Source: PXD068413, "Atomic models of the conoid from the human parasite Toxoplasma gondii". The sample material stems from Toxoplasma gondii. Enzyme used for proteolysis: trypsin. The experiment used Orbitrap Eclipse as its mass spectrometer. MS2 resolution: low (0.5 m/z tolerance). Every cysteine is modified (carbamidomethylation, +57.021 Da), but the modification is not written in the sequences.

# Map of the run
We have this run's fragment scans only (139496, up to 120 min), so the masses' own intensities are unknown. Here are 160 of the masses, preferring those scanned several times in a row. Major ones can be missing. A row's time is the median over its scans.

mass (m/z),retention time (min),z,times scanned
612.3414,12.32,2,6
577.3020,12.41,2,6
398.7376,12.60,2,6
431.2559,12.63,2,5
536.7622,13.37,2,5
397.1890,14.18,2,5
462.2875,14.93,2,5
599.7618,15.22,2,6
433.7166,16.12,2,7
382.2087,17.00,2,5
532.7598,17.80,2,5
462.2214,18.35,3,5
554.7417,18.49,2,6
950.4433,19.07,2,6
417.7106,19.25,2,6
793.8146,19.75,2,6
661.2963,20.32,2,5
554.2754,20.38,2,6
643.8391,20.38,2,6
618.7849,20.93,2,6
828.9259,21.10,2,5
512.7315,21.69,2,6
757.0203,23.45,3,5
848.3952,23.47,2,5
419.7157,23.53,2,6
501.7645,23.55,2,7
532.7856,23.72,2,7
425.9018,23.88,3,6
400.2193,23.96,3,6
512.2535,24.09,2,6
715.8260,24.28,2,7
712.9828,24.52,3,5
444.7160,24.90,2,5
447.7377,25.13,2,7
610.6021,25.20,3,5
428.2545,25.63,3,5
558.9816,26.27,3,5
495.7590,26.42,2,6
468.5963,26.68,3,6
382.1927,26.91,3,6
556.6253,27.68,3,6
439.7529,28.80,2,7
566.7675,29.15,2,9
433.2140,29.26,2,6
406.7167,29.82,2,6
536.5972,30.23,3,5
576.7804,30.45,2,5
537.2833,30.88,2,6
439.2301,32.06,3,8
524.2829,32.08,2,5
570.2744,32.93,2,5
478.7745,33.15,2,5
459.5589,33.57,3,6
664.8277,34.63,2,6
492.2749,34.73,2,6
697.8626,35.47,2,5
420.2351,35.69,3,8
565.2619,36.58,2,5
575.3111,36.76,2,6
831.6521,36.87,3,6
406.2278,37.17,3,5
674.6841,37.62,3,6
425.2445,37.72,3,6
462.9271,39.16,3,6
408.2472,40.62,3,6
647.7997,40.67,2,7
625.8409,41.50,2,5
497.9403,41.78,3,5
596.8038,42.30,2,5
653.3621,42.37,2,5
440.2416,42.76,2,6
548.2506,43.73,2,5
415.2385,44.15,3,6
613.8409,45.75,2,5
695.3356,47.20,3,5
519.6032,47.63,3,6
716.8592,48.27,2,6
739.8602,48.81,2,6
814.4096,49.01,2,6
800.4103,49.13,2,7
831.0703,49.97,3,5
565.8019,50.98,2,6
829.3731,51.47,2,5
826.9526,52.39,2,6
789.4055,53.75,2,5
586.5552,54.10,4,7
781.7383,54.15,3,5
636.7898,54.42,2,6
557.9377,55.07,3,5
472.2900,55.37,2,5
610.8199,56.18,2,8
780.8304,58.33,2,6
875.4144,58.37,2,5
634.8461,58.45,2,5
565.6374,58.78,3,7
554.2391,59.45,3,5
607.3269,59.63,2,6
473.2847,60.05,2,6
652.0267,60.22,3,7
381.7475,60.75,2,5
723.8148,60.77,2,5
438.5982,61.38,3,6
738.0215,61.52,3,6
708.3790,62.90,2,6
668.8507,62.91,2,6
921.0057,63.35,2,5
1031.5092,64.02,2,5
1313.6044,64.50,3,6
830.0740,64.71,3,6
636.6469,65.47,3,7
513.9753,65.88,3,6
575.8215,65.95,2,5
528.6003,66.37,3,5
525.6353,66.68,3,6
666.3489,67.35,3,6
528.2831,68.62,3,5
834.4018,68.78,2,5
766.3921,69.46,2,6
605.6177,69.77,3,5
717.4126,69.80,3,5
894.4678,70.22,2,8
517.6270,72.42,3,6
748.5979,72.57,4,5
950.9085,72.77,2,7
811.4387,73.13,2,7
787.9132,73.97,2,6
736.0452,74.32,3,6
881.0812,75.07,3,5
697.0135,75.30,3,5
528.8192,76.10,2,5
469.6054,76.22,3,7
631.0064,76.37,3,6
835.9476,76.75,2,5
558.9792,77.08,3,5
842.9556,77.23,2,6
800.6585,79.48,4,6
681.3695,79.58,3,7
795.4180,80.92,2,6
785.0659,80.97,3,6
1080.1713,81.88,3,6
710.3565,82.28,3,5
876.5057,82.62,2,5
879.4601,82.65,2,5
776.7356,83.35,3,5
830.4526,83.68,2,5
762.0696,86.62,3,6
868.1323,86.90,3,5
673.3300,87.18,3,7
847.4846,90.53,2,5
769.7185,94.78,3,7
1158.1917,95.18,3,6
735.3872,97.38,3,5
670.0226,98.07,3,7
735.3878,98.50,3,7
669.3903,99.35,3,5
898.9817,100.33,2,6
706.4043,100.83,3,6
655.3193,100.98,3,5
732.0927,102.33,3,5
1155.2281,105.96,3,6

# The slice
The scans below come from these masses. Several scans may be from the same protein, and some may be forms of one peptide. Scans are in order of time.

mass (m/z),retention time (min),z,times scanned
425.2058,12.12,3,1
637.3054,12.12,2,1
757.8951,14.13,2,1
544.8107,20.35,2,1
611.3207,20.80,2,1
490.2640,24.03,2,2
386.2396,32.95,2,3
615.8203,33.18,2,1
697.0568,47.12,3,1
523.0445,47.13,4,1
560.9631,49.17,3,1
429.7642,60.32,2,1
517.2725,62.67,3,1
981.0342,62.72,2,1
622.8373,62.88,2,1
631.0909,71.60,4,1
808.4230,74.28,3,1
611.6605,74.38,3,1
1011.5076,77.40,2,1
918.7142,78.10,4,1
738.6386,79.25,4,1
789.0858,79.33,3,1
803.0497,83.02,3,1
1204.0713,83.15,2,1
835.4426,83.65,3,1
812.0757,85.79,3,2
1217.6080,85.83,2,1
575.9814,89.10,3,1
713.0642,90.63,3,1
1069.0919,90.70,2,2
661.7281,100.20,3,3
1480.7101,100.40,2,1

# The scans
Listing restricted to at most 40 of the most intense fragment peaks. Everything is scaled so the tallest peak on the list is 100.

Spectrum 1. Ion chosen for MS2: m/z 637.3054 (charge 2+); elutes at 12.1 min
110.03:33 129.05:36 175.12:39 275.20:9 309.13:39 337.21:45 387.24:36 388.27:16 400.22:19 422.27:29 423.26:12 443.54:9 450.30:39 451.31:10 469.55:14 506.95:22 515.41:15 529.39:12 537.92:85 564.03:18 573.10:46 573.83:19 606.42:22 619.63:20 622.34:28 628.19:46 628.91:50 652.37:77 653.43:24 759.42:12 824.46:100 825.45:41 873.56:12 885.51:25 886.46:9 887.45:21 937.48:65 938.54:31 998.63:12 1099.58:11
Top candidate: GAAHLGDHQPDR, probability 99%
Protein: Rhoptry neck protein RON8 (RON8, S8F1T4)
Peak identities:
175.12	y1+
387.24	y3+
515.41	y4+
652.37	y5+
824.46	y7+
937.48	y8+
469.55	y8++
537.92	y9++
129.05	b2+
337.21	b4+
450.30	b5+
622.34	b7+
759.42	b8+
887.45	b9+
1099.58	b11+
422.27	a5+
628.19	precursor-H2O++
110.03	Imm-H
451.31	b5+ isotope
653.43	y5+ isotope
825.45	y7+ isotope
938.54	y8+ isotope

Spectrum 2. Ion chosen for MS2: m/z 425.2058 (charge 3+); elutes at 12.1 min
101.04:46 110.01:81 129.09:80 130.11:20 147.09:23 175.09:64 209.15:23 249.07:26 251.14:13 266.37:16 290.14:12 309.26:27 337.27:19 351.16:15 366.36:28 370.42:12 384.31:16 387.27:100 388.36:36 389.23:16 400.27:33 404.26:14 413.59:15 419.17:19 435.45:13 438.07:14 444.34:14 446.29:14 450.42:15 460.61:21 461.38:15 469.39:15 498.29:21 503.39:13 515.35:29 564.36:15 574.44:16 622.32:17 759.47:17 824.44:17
The same neutral mass as scan 1, at another charge and at about the same time. Recurring here: that scan's b5+, b7+, b8+, y1+, y3+, y4+, y7+ and y8++.
Top candidate: GAAHLGDHQPDR, probability 99%
Protein: Rhoptry neck protein RON8 (RON8, S8F1T4)
Peak identities:
175.09	y1+
290.14	y2+
387.27	y3+
515.35	y4+
384.31	y6++
824.44	y7+
469.39	y8++
129.09	b2+
337.27	b4+
450.42	b5+
622.32	b7+
759.47	b8+
444.34	b9++
498.29	y4-NH3+
564.36	y10-H2O++
435.45	b9-H2O++
101.04	a2+
309.26	a4+
110.01	Imm-H
388.36	y3+ isotope

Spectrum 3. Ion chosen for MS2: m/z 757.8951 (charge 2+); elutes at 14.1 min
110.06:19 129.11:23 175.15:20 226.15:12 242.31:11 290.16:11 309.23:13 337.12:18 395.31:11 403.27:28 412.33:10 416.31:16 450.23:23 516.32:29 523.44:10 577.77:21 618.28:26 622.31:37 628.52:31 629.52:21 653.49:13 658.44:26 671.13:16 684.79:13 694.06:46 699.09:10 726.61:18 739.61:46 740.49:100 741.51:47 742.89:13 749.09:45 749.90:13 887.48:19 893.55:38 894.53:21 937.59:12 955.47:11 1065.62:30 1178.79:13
Compared with scan 1, this peptide measures about 241.18 Da heavier. The peaks in common include scan 1's b2+, b4+, b5+, b7+ and b9+. Moved by the same mass, divided by the ion's charge: scan 1's y1+ to 416.31 (y3+ here), y5+ to 893.55 (y7+ here), y7+ to 1065.62 (y9+ here), y8+ to 1178.79 (y10+ here), y9++ to 658.44 (y11++ here).
Top candidate: GAAHLGDHQPDRLK, probability 99%
Protein: Rhoptry neck protein RON8 (RON8, S8F1T4)
Peak identities:
416.31	y3+
893.55	y7+
1065.62	y9+
1178.79	y10+
658.44	y11++
694.06	y12++
129.11	b2+
337.12	b4+
450.23	b5+
622.31	b7+
887.48	b9+
242.31	y2-H2O+
309.23	a4+
628.52	y5+ or b12++
749.09	precursor-H2O++
110.06	Imm-H
894.53	y7+ isotope

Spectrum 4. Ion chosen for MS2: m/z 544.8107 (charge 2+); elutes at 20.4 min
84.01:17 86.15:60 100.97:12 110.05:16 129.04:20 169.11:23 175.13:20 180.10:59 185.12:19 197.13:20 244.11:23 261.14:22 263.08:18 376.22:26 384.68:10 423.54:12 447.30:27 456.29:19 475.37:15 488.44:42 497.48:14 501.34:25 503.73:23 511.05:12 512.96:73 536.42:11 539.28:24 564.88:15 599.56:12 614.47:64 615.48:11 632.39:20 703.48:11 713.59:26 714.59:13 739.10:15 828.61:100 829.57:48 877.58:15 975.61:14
Top candidate: LM(ox)DVLTRPK, probability 90%
Protein: Rhoptry neck protein RON8 (RON8, S8F1T4)
Peak identities:
244.11	y2+
501.34	y4+
614.47	y5+
713.59	y6+
828.61	y7+
975.61	y8+
488.44	y8++
261.14	b2+
376.22	b3+
475.37	b4+
447.30	a4+
615.48	y5+ isotope
714.59	y6+ isotope
829.57	y7+ isotope

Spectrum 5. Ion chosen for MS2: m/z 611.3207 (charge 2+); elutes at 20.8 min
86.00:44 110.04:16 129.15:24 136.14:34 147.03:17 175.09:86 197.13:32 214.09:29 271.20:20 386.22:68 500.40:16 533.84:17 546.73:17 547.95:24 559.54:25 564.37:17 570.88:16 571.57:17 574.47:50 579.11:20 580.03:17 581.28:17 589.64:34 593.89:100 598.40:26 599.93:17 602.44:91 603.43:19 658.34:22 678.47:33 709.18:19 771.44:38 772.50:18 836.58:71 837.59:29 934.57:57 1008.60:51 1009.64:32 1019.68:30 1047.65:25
Top candidate: GRGDGTGGLYIR, probability 99%
Protein: Rhoptry neck protein RON8 (RON8, S8F1T4)
Peak identities:
175.09	y1+
564.37	y4+
678.47	y6+
836.58	y8+
1008.60	y10+
214.09	b2+
271.20	b3+
386.22	b4+
658.34	b8+
771.44	b9+
934.57	b10+
1047.65	b11+
197.13	b2-NH3+
602.44	precursor-H2O++
86.00	Imm-L/I
136.14	Imm-Y
772.50	b9+ isotope
837.59	y8+ isotope
1009.64	y10+ isotope

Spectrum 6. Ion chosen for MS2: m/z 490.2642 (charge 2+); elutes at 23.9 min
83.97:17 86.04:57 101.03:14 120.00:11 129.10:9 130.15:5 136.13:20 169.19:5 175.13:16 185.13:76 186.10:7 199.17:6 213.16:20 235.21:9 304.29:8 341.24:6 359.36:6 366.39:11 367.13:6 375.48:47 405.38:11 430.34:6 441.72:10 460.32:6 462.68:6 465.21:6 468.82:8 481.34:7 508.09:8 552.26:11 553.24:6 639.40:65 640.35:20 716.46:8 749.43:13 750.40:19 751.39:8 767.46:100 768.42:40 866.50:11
Top candidate: LVQSFTER, probability 99%
Protein: Serine/threonine specific protein phosphatase (TGME49_304955, S8G6N7)
Peak identities:
175.13	y1+
304.29	y2+
405.38	y3+
552.26	y4+
639.40	y5+
767.46	y6+
866.50	y7+
213.16	b2+
341.24	b3+
749.43	y6-H2O+
750.40	y6-NH3+
375.48	y6-H2O++
185.13	a2+
481.34	precursor-H2O++
120.00	Imm-F
640.35	y5+ isotope
751.39	y6-NH3+ isotope
768.42	y6+ isotope

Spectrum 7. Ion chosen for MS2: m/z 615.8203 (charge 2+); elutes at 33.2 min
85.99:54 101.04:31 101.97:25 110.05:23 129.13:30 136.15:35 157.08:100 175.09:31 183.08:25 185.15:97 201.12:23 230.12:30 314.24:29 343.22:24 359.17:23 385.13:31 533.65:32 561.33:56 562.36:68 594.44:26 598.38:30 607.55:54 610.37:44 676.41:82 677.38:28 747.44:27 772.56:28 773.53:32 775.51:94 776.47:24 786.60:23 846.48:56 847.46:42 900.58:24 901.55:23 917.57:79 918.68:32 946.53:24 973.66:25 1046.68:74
Top candidate: ALEAAVDEGTVR, probability 99%
Protein: Aldo/keto reductase family oxidoreductase (TGME49_281620, S8F9S9)
Peak identities:
175.09	y1+
561.33	y5+
676.41	y6+
775.51	y7+
846.48	y8+
917.57	y9+
1046.68	y10+
185.15	b2+
314.24	b3+
385.13	b4+
900.58	y9-NH3+
157.08	a2+ or y1-H2O+
85.99	Imm-L/I
677.38	y6+ isotope
776.47	y7+ isotope
918.68	y9+ isotope

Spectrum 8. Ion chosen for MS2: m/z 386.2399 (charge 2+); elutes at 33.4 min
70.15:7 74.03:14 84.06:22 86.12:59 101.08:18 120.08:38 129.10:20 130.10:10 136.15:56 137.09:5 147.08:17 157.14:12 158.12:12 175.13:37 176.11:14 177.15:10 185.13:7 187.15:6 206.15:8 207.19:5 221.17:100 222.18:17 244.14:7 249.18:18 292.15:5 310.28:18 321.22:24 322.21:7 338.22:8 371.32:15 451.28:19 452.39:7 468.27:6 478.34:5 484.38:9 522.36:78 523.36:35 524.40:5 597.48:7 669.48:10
Top candidate: SSLLPVR, probability 95%
Protein: Serine/threonine specific protein phosphatase (TGME49_304955, S8G6N7)
Peak identities:
371.32	y3+
484.38	y4+
147.08	a2+
157.14	b2-H2O+ or y1-H2O+
158.12	y1-NH3+ or b2-NH3+
175.13	y1+ or b2+
70.15	Imm-P
86.12	Imm-L/I

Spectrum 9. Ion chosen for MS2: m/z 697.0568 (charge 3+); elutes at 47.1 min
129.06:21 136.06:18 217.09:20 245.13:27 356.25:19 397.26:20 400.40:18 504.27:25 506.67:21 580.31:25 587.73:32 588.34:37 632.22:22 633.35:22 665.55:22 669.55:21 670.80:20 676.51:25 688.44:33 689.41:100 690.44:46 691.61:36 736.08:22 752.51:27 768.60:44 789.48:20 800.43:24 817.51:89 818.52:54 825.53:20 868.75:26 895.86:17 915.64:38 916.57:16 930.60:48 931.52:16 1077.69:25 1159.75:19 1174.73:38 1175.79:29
Top candidate: KKVPTVVYPFLQGQGQGSR, probability 99%
Protein: Rhoptry neck protein RON8 (RON8, S8F1T4)
Peak identities:
504.27	y5+
632.22	y6+
689.41	y7+
817.51	y8+
930.60	y9+
1077.69	y10+
1174.73	y11+
587.73	y11++
669.55	y12++
768.60	y14++
129.06	b2++
356.25	b3+
752.51	b7+
915.64	b8+
1159.75	b10+
580.31	b10++
245.13	y2-NH3+
800.43	y8-NH3+
136.06	Imm-Y
690.44	y7+ isotope
818.52	y8+ isotope
916.57	b8+ isotope
931.52	y9+ isotope
1175.79	y11+ isotope

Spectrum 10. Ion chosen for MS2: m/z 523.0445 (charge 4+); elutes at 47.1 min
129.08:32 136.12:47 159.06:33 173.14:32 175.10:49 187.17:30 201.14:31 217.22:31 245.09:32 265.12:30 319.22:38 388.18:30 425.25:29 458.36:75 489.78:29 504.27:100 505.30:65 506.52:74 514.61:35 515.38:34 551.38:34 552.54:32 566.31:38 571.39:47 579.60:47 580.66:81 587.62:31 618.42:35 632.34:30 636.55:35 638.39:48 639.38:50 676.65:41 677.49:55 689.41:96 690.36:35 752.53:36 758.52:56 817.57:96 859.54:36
Same neutral mass as scan 9, in a different charge state and at about the same time. The peaks in common include that scan's b7+, b10++, y5+, y6+, y7+ and y8+.
Top candidate: KKVPTVVYPFLQGQGQGSR, probability 99%
Protein: Rhoptry neck protein RON8 (RON8, S8F1T4)
Peak identities:
175.10	y1+
319.22	y3+
504.27	y5+
632.34	y6+
689.41	y7+
817.57	y8+
752.53	b7+
458.36	b8++
580.66	b10++
425.25	b11+++
136.12	Imm-Y
690.36	y7+ isotope

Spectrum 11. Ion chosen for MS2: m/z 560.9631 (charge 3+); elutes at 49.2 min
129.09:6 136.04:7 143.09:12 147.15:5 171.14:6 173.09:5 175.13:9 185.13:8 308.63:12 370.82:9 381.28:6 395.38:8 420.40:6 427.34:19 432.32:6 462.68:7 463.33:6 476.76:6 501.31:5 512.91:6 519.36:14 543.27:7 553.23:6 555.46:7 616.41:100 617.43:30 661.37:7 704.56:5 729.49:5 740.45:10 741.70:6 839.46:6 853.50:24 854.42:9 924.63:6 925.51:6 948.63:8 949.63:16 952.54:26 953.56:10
Top candidate: LPDHVSGM(ox)VLPSVSAR, probability 90%
Protein: Rhoptry neck protein RON8 (RON8, S8F1T4)
Peak identities:
175.13	y1+
432.32	y4+
519.36	y5+
616.41	y6+
308.63	y6++
729.49	y7+
463.33	b4+
853.50	b8+
427.34	b8++
952.54	b9+
476.76	b9++
501.31	y5-H2O+
617.43	y6+ isotope
854.42	b8+ isotope
953.56	b9+ isotope

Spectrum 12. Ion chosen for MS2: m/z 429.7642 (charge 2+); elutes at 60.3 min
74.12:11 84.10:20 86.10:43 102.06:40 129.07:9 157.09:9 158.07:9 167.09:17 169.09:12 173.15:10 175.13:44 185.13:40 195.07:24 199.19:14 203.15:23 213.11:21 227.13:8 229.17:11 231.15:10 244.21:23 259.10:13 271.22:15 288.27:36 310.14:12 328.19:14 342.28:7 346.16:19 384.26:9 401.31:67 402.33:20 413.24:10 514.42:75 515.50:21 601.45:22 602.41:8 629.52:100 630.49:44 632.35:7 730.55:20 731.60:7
Top candidate: unassigned

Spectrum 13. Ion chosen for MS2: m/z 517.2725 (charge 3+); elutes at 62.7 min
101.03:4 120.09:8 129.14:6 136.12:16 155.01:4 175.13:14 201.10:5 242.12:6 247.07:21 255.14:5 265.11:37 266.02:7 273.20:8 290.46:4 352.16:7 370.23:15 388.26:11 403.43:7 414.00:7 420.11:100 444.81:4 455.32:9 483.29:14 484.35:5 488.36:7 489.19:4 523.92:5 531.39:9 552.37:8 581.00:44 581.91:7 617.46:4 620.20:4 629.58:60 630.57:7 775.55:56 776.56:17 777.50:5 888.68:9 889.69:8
Top candidate: EYPGSQLPFKLDR, probability 99%
Protein: Rhoptry neck protein RON8 (RON8, S8F1T4)
Peak identities:
175.13	y1+
403.43	y3+
531.39	y4+
888.68	y7+
444.81	y7++
552.37	y9++
581.00	y10++
629.58	y11++
420.11	y11+++
273.20	y2-NH3+
265.11	a2+
388.26	b7++ or y6++
775.55	y6+ or b7+
120.09	Imm-F
136.12	Imm-Y

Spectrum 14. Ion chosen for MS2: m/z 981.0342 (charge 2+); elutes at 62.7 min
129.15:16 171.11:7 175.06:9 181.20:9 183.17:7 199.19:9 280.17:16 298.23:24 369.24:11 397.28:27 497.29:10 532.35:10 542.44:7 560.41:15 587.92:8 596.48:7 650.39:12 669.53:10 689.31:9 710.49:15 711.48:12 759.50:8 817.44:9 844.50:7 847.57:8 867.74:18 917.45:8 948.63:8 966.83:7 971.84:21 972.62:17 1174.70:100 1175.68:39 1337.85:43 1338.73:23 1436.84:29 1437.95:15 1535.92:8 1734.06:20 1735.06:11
Against scan 9, the neutral mass is about 128.09 Da lighter. Recurring here: scan 9's y7+, y8+, y11+, y11++ and y12++.
Top candidate: KVPTVVYPFLQGQGQGSR, probability 99%
Protein: Rhoptry neck protein RON8 (RON8, S8F1T4)
Peak identities:
175.06	y1+
689.31	y7+
817.44	y8+
1174.70	y11+
587.92	y11++
1337.85	y12+
669.53	y12++
1436.84	y13+
1535.92	y14+
1734.06	y16+
917.45	y17++
497.29	a5+
596.48	a6+
867.74	b8-NH3+ or y16++
971.84	precursor-H2O++
1175.68	y11+ isotope
1338.73	y12+ isotope
1437.95	y13+ isotope
1735.06	y16+ isotope

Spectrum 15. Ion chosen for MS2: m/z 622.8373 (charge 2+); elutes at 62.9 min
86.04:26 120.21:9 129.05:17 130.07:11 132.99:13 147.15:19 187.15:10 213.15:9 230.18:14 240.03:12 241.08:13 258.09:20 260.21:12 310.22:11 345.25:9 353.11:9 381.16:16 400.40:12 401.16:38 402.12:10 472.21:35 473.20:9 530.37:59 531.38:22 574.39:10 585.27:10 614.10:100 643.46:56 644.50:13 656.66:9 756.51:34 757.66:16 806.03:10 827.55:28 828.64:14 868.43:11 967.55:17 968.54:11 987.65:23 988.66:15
Top candidate: QECALLGNVLK, probability 99%
Protein: Rhoptry neck protein RON8 (RON8, S8F1T4)
Peak identities:
147.15	y1+
260.21	y2+
530.37	y5+
643.46	y6+
756.51	y7+
827.55	y8+
987.65	y9+
258.09	b2+
129.05	y1-H2O+
240.03	b2-H2O+
241.08	b2-NH3+
401.16	b3-NH3+
472.21	b4-NH3+
585.27	b5-NH3+
868.43	b8-H2O+
967.55	b9-H2O+
230.18	a2+
614.10	precursor-H2O++
86.04	Imm-L/I
402.12	b3-NH3+ isotope
531.38	y5+ isotope
644.50	y6+ isotope
757.66	y7+ isotope
828.64	y8+ isotope
968.54	b9-H2O+ isotope
988.66	y9+ isotope

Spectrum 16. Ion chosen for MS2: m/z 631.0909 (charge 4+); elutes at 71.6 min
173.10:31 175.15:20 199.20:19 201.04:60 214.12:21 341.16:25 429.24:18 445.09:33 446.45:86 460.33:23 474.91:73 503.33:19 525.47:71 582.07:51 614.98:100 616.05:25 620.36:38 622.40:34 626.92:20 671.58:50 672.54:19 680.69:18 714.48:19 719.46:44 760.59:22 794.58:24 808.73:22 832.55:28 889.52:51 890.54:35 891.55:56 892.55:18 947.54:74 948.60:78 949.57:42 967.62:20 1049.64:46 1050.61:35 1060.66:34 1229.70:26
Top candidate: QLIVDHAEPENILTGPGSFSIKR, probability 90%
Protein: Rhoptry neck protein RON8 (RON8, S8F1T4)
Peak identities:
175.15	y1+
503.33	y4+
794.58	y7+
891.55	y8+
446.45	y8++
948.60	y9+
474.91	y9++
1049.64	y10+
525.47	y10++
582.07	y11++
808.73	y15++
680.69	b12++
889.52	b8-NH3+
1229.70	b11-NH3+
614.98	b11-H2O++
671.58	b12-H2O++
214.12	a2+
626.92	precursor-H2O++++
890.54	b8-NH3+ isotope
892.55	y8+ isotope
949.57	y9+ isotope
1050.61	y10+ isotope

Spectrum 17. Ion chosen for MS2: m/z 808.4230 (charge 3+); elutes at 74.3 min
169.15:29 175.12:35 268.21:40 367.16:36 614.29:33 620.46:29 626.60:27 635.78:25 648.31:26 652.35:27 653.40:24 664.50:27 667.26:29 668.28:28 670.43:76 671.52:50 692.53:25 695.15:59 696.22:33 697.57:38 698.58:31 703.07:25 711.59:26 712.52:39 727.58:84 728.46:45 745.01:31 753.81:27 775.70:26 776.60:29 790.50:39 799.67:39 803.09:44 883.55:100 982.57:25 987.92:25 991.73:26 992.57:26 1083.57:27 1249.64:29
Top candidate: GAGALGASGGGLVATEATVGVGPPVSDR, probability 90%
Protein: Zinc finger (CCCH type) motif-containing protein (TGME49_309200, A0A125YJS0)
Peak identities:
175.12	y1+
670.43	y6+
727.58	y7+
883.55	y9+
982.57	y10+
1083.57	y11+
635.78	b16++
799.67	b20++
652.35	y6-H2O+
626.60	b16-H2O++
712.52	b18-H2O++
790.50	b20-H2O++

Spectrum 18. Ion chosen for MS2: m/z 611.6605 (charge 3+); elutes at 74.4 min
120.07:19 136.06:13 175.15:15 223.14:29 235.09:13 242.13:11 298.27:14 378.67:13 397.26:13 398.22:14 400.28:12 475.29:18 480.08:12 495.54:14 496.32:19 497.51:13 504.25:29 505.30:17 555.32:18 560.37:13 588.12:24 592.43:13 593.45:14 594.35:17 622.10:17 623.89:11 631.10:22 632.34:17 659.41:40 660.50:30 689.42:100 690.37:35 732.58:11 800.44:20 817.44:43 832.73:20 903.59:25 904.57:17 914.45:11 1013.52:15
Relative to scan 14, this peptide measures about 128.09 Da lighter. The peaks in common include that scan's y1+, y7+, y8+ and y11++.
Top candidate: VPTVVYPFLQGQGQGSR, probability 99%
Protein: Rhoptry neck protein RON8 (RON8, S8F1T4)
Peak identities:
175.15	y1+
504.25	y5+
632.34	y6+
689.42	y7+
817.44	y8+
588.12	y11++
298.27	b3+
397.26	b4+
496.32	b5+
659.41	b6+
903.59	b8+
800.44	y8-NH3+
400.28	y8-H2O++
592.43	b11-H2O++
120.07	Imm-F
136.06	Imm-Y
690.37	y7+ isotope
904.57	b8+ isotope

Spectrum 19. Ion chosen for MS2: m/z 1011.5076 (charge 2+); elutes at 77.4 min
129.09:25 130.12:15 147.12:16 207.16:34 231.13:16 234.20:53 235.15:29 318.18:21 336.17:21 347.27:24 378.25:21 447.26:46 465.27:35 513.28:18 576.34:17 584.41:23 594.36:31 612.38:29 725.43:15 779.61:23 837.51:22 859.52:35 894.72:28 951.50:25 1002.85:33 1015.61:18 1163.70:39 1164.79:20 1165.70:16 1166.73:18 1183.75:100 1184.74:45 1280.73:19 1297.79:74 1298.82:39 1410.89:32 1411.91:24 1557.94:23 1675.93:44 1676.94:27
Top candidate: SFTEFINPARPWNDISK, probability 99%
Protein: Rhoptry neck protein RON8 (RON8, S8F1T4)
Peak identities:
147.12	y1+
234.20	y2+
347.27	y3+
576.34	y5+
859.52	y7+
1015.61	y8+
1183.75	y10+
1297.79	y11+
1410.89	y12+
1557.94	y13+
779.61	y13++
894.72	y15++
336.17	b3+
465.27	b4+
612.38	b5+
725.43	b6+
1163.70	b10+
1675.93	b14+
1166.73	y10-NH3+
1280.73	y11-NH3+
318.18	b3-H2O+
447.26	b4-H2O+
594.36	b5-H2O+
207.16	a2+
584.41	a5+
1002.85	precursor-H2O++
1164.79	b10+ isotope
1184.74	y10+ isotope
1298.82	y11+ isotope
1411.91	y12+ isotope
1676.94	b14+ isotope

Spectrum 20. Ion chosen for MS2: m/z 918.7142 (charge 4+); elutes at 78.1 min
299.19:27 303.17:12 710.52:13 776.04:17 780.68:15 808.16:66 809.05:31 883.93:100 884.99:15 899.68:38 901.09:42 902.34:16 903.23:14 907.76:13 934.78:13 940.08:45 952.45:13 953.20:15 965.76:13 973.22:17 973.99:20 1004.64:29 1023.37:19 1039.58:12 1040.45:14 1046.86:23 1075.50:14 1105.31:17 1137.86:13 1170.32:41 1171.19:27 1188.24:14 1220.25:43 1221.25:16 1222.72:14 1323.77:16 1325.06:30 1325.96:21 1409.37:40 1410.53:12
Top candidate: GLQITLETPAPIVSCYQADPARPGQCLAVDM(ox)KR, probability 90%
Protein: Rhoptry neck protein RON8 (RON8, S8F1T4)
Peak identities:
303.17	y2+
808.16	y14++
901.09	y16++
1046.86	y18++
1170.32	y20++
780.68	y20+++
1325.06	y23++
973.22	y26+++
299.19	b3+
1323.77	b25-H2O++

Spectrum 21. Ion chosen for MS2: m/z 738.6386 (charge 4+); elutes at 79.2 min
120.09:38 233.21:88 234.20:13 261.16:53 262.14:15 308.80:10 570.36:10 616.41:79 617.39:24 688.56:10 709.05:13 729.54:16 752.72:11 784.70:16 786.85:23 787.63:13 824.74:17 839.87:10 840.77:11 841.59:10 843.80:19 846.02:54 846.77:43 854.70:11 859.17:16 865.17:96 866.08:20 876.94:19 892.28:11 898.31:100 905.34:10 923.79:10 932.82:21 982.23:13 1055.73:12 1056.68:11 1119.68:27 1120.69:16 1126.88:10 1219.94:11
Compared with scan 11, the neutral mass is about 1270.66 Da heavier. Shared peaks include that scan's y6+, y6++ and y7+.
Top candidate: FIVGPGENDLTKLPDHVSGM(ox)VLPSVSAR, probability 90%
Protein: Rhoptry neck protein RON8 (RON8, S8F1T4)
Peak identities:
616.41	y6+
308.80	y6++
729.54	y7+
1119.68	y11+
784.70	y15++
905.34	y17++
1126.88	y21++
1219.94	y23++
846.02	y24+++
865.17	y25+++
261.16	b2+
709.05	b20+++
233.21	a2+
120.09	Imm-F
617.39	y6+ isotope
1120.69	y11+ isotope

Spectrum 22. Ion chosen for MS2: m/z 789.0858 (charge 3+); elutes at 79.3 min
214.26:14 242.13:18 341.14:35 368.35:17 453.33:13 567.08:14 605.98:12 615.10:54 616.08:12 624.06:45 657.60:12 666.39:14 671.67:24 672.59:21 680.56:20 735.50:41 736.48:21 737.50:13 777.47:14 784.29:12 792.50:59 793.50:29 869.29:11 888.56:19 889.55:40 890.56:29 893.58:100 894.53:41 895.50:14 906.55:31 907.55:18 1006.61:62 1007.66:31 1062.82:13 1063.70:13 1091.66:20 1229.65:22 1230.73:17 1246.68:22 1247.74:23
Compared with scan 16, this peptide measures about 156.10 Da lighter. The peaks in common include that scan's b12++. Shifted by that mass, divided by the ion's charge: that scan's y8+ to 735.50 (y7+ here), y8++ to 368.35 (y7++ here), y9+ to 792.50 (y8+ here), y10+ to 893.58 (y9+ here).
Top candidate: QLIVDHAEPENILTGPGSFSIK, probability 90%
Protein: Rhoptry neck protein RON8 (RON8, S8F1T4)
Peak identities:
735.50	y7+
368.35	y7++
792.50	y8+
893.58	y9+
1006.61	y10+
1062.82	y20++
242.13	b2+
777.47	b7+
906.55	b8+
567.08	b10++
1246.68	b11+
624.06	b11++
680.56	b12++
888.56	b8-H2O+
889.55	b8-NH3+
1229.65	b11-NH3+
615.10	b11-H2O++
214.26	a2+
736.48	y7+ isotope
793.50	y8+ isotope
890.56	b8-NH3+ isotope
894.53	y9+ isotope
907.55	b8+ isotope
1007.66	y10+ isotope
1230.73	b11-NH3+ isotope

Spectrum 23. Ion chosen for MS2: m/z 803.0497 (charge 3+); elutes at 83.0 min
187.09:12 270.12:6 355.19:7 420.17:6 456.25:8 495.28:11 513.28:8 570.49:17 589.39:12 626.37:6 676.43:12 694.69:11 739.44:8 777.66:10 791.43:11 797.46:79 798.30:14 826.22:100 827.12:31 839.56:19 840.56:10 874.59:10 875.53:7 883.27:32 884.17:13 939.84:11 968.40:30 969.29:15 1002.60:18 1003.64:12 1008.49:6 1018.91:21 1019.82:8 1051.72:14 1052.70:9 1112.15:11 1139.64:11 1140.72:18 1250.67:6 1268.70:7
Top candidate: QGGETGLNPGDIEHYYSPLFGR, probability 99%
Protein: Rhoptry neck protein RON8 (RON8, S8F1T4)
Peak identities:
589.39	y5+
676.43	y6+
839.56	y7+
420.17	y7++
1002.60	y8+
777.66	y13++
826.22	y14++
883.27	y15++
939.84	y16++
968.40	y17++
1018.91	y18++
355.19	b4-NH3+
513.28	b6-NH3+
739.44	b8-H2O+
1008.49	b11-H2O+
456.25	b5-NH3+ or b10++
570.49	b12++ or y9++
1139.64	y9+ or b12+
797.46	precursor-H2O+++
840.56	y7+ isotope
1003.64	y8+ isotope

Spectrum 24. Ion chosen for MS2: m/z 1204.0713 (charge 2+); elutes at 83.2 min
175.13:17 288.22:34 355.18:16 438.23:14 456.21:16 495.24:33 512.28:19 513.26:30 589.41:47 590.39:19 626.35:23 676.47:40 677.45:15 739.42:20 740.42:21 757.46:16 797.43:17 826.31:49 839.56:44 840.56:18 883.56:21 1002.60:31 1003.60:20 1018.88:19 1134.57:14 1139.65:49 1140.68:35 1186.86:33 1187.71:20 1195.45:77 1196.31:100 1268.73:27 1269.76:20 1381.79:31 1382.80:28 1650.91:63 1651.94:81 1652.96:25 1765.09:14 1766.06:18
Same neutral mass as scan 23, in a different charge state and at about the same time. Shared peaks include scan 23's y5+, y6+, y7+, y8+, y14++ and y18++.
Top candidate: QGGETGLNPGDIEHYYSPLFGR, probability 99%
Protein: Rhoptry neck protein RON8 (RON8, S8F1T4)
Peak identities:
175.13	y1+
589.41	y5+
676.47	y6+
839.56	y7+
1002.60	y8+
1268.73	y10+
1381.79	y11+
1650.91	y14+
826.31	y14++
1765.09	y15+
1018.88	y18++
757.46	b8+
355.18	b4-NH3+
456.21	b5-NH3+
512.28	b6-H2O+
513.26	b6-NH3+
626.35	b7-NH3+
739.42	b8-H2O+
740.42	b8-NH3+
883.56	a10+
1139.65	y9+ or b12+
1195.45	precursor-H2O++
590.39	y5+ isotope
677.45	y6+ isotope
840.56	y7+ isotope
1003.60	y8+ isotope
1269.76	y10+ isotope
1382.80	y11+ isotope
1766.06	y15+ isotope

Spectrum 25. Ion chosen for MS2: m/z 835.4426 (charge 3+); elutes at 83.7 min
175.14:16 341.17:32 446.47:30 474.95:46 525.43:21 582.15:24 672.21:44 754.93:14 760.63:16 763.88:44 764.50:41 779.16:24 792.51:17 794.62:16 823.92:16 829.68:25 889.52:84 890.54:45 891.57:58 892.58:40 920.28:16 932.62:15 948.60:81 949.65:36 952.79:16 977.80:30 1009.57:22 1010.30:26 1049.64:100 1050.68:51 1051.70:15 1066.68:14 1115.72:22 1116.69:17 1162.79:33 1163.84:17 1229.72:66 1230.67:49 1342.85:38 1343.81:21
Relative to scan 16, this peptide measures about 17.03 Da lighter. Shared peaks include scan 16's y7+, y8+, y8++, y9+, y9++, y10+, y10++ and y11++. Shifted by that mass, divided by the ion's charge: that scan's b12++ to 672.21.
Top candidate: (pyro)-QLIVDHAEPENILTGPGSFSIKR, probability 90%
Protein: Rhoptry neck protein RON8 (RON8, S8F1T4)
Peak identities:
175.14	y1+
794.62	y7+
891.57	y8+
446.47	y8++
948.60	y9+
474.95	y9++
1049.64	y10+
525.43	y10++
1162.79	y11+
582.15	y11++
889.52	b8+
1115.72	b10+
1229.72	b11+
1342.85	b12+
672.21	b12++
779.16	b14++
829.68	precursor-H2O+++
890.54	b8+ isotope
892.58	y8+ isotope
949.65	y9+ isotope
1050.68	y10+ isotope
1116.69	b10+ isotope
1163.84	y11+ isotope
1230.67	b11+ isotope
1343.81	b12+ isotope

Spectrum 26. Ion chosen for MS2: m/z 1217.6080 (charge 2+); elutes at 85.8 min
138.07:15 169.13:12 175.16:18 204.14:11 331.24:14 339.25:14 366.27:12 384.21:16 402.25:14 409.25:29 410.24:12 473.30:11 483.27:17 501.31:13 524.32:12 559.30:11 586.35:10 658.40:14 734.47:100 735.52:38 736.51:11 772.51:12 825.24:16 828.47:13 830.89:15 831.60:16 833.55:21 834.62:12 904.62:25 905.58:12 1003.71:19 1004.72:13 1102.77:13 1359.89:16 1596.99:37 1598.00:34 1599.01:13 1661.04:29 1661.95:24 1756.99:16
Top candidate: GSSVAVLCPGM(ox)GAEVVAVPLDYAR, probability 99%
Protein: Serine/threonine specific protein phosphatase (TGME49_304955, S8G6N7)
Peak identities:
175.16	y1+
409.25	y3+
524.32	y4+
734.47	y6+
833.55	y7+
904.62	y8+
1003.71	y9+
1102.77	y10+
1359.89	y13+
1661.04	y16+
830.89	y16++
331.24	b4+
402.25	b5+
501.31	b6+
384.21	b5-H2O+
483.27	b6-H2O+
204.14	a3+
473.30	a6+
586.35	a7+
735.52	y6+ isotope
834.62	y7+ isotope
905.58	y8+ isotope
1004.72	y9+ isotope
1661.95	y16+ isotope

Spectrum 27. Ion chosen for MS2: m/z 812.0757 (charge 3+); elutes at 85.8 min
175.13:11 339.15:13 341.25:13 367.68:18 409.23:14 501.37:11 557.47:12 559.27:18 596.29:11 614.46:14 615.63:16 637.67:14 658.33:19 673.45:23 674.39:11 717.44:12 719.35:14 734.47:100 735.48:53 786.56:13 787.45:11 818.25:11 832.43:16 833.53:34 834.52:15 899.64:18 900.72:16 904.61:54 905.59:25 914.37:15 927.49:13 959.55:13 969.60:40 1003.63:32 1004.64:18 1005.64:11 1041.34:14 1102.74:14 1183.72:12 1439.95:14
The same neutral mass as scan 26, at another charge and at about the same time. Recurring here: that scan's b6+, y1+, y3+, y6+, y7+, y8+, y9+ and y10+.
Top candidate: GSSVAVLCPGM(ox)GAEVVAVPLDYAR, probability 90%
Protein: Serine/threonine specific protein phosphatase (TGME49_304955, S8G6N7)
Peak identities:
175.13	y1+
409.23	y3+
734.47	y6+
833.53	y7+
904.61	y8+
1003.63	y9+
1102.74	y10+
501.37	b6+
614.46	b7+
899.64	b19++
717.44	y6-NH3+
735.48	y6+ isotope
834.52	y7+ isotope
905.59	y8+ isotope
1004.64	y9+ isotope

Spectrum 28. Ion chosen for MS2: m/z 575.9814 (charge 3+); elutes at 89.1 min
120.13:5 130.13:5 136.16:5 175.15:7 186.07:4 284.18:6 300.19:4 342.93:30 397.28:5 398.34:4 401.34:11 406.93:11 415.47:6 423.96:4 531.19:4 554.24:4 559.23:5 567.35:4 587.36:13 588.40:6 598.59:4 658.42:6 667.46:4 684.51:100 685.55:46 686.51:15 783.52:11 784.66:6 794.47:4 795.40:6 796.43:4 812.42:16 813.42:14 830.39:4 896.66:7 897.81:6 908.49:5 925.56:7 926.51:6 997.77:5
Top candidate: NANTQEATLVPWLLR, probability 99%
Protein: Rhoptry neck protein RON8 (RON8, S8F1T4)
Peak identities:
175.15	y1+
401.34	y3+
587.36	y4+
684.51	y5+
342.93	y5++
783.52	y6+
896.66	y7+
997.77	y8+
186.07	b2+
300.19	b3+
658.42	b6+
830.39	b8+
667.46	y5-NH3+
812.42	b8-H2O+
406.93	b8-H2O++
925.56	b9-H2O+
588.40	y4+ isotope
685.55	y5+ isotope
784.66	y6+ isotope

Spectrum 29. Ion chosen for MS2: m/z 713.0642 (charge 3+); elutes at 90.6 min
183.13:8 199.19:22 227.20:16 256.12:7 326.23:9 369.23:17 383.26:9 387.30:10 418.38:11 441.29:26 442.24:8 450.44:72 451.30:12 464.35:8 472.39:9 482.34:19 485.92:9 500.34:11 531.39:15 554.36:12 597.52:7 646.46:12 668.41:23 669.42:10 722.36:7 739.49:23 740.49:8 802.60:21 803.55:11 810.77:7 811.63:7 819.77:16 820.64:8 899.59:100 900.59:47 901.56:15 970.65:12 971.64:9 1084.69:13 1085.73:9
Top candidate: LLSSVPIDDLNAPGVDIGTLK, probability 99%
Protein: Rhoptry neck protein RON8 (RON8, S8F1T4)
Peak identities:
418.38	y4+
531.39	y5+
646.46	y6+
802.60	y8+
899.59	y9+
450.44	y9++
970.65	y10+
485.92	y10++
1084.69	y11+
819.77	y16++
227.20	b2+
500.34	b5+
597.52	b6+
668.41	b13++
383.26	b4-H2O+
482.34	b5-H2O+
199.19	a2+
472.39	a5+
803.55	y8+ isotope
900.59	y9+ isotope
971.64	y10+ isotope
1085.73	y11+ isotope

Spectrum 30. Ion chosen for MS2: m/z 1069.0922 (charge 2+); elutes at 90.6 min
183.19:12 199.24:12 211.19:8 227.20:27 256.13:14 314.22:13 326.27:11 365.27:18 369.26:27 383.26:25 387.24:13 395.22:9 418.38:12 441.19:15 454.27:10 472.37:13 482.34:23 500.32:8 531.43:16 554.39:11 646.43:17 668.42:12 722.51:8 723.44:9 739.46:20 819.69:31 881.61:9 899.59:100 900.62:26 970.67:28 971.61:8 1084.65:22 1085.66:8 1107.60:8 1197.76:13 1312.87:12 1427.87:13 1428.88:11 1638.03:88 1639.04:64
The same neutral mass as scan 29, in a different charge state and at about the same time. Recurring here: scan 29's b5+, y4+, y5+, y6+, y9+, y10+, y11+ and y16++.
Top candidate: LLSSVPIDDLNAPGVDIGTLK, probability 99%
Protein: Rhoptry neck protein RON8 (RON8, S8F1T4)
Peak identities:
418.38	y4+
531.43	y5+
646.43	y6+
899.59	y9+
970.67	y10+
1084.65	y11+
1197.76	y12+
1312.87	y13+
1427.87	y14+
1638.03	y16+
819.69	y16++
227.20	b2+
314.22	b3+
500.32	b5+
881.61	y9-H2O+
383.26	b4-H2O+
482.34	b5-H2O+
199.24	a2+
472.37	a5+
900.62	y9+ isotope
971.61	y10+ isotope
1085.66	y11+ isotope
1428.88	y14+ isotope
1639.04	y16+ isotope

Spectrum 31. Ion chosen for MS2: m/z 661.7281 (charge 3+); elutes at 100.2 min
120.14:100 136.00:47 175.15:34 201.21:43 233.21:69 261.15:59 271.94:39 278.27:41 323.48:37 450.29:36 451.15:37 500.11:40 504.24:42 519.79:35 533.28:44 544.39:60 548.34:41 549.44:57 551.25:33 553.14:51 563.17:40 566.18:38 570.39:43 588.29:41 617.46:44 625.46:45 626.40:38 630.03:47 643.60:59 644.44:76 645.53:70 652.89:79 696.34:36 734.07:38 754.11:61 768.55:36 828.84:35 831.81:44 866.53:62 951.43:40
Top candidate: no peptide assigned

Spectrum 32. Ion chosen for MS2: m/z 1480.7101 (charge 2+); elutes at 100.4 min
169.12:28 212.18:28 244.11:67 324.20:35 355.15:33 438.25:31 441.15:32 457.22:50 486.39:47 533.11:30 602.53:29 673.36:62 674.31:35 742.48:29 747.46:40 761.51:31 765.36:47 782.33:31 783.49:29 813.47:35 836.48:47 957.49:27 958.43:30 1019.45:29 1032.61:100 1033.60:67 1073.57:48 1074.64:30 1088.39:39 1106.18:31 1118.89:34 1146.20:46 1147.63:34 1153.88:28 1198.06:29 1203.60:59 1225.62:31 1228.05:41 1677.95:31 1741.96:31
Top candidate: SYDTSNNPLLILDM(ox)YGNPVYSEGGVPK with an M+1 precursor, probability 85%; else something else, probability 15%
Protein: Rhoptry neck protein RON8 (RON8, S8F1T4)
Peak identities:
244.11	y2+
457.22	y5+
673.36	y7+
836.48	y8+
1032.61	y10+
1203.60	y12+
1741.96	y16+
782.33	b7+
765.36	b7-NH3+
1088.39	b10-NH3+
674.31	y7+ isotope
1033.60	y10+ isotope

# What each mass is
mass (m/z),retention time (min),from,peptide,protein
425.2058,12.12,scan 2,GAAHLGDHQPDR,RON8
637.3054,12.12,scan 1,GAAHLGDHQPDR,RON8
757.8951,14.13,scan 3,GAAHLGDHQPDRLK,RON8
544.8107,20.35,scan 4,LM(ox)DVLTRPK,RON8
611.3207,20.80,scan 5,GRGDGTGGLYIR,RON8
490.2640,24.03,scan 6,LVQSFTER,Serine/threonine specific protein phosphatase (S8G6N7)
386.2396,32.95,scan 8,SSLLPVR,Serine/threonine specific protein phosphatase (S8G6N7)
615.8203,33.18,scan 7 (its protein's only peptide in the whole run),ALEAAVDEGTVR,Aldo/keto reductase family oxidoreductase (S8F9S9) (rests on one peptide)
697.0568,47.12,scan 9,KKVPTVVYPFLQGQGQGSR,RON8
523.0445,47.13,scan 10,KKVPTVVYPFLQGQGQGSR,RON8
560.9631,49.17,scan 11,LPDHVSGM(ox)VLPSVSAR,RON8
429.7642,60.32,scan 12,unknown,-
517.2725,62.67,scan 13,EYPGSQLPFKLDR,RON8
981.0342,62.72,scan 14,KVPTVVYPFLQGQGQGSR,RON8
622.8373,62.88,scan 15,QECALLGNVLK,RON8
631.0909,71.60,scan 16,QLIVDHAEPENILTGPGSFSIKR,RON8
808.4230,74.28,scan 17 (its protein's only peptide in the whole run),GAGALGASGGGLVATEATVGVGPPVSDR,Zinc finger (CCCH type) motif-containing protein (A0A125YJS0) (rests on one peptide)
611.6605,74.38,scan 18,VPTVVYPFLQGQGQGSR,RON8
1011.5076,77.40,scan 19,SFTEFINPARPWNDISK,RON8
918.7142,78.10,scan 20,GLQITLETPAPIVSCYQADPARPGQCLAVDM(ox)KR,RON8
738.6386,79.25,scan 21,FIVGPGENDLTKLPDHVSGM(ox)VLPSVSAR,RON8
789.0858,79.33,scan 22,QLIVDHAEPENILTGPGSFSIK,RON8
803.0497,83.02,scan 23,QGGETGLNPGDIEHYYSPLFGR,RON8
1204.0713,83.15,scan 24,QGGETGLNPGDIEHYYSPLFGR,RON8
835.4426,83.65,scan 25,(pyro)-QLIVDHAEPENILTGPGSFSIKR,RON8
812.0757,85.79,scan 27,GSSVAVLCPGM(ox)GAEVVAVPLDYAR,Serine/threonine specific protein phosphatase (S8G6N7)
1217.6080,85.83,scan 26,GSSVAVLCPGM(ox)GAEVVAVPLDYAR,Serine/threonine specific protein phosphatase (S8G6N7)
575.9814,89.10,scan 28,NANTQEATLVPWLLR,RON8
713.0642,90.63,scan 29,LLSSVPIDDLNAPGVDIGTLK,RON8
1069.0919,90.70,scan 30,LLSSVPIDDLNAPGVDIGTLK,RON8
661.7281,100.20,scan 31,unknown,-
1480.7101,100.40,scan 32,SYDTSNNPLLILDM(ox)YGNPVYSEGGVPK with an M+1 precursor,RON8

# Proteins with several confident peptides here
- Scans 1, 2, 3, 4, 5, 9, 10, 11, 13, 14, 15, 16, 18, 19, 20, 21, 22, 23, 24, 25, 28, 29, 30 and 32: 19 peptides of Rhoptry neck protein RON8 (RON8, S8F1T4). These scans cover residues 180-191, 225-268, 277-291, 366-379, 384-460, 468-484, 647-657, 724-742, 816-828, 877-885 and 973-1005 of its 2980 residues.
- Scans 6, 8, 26 and 27: 3 peptides of Serine/threonine specific protein phosphatase (TGME49_304955, S8G6N7). These scans cover residues 2523-2546, 2690-2696 and 2736-2743 of its 2883 residues.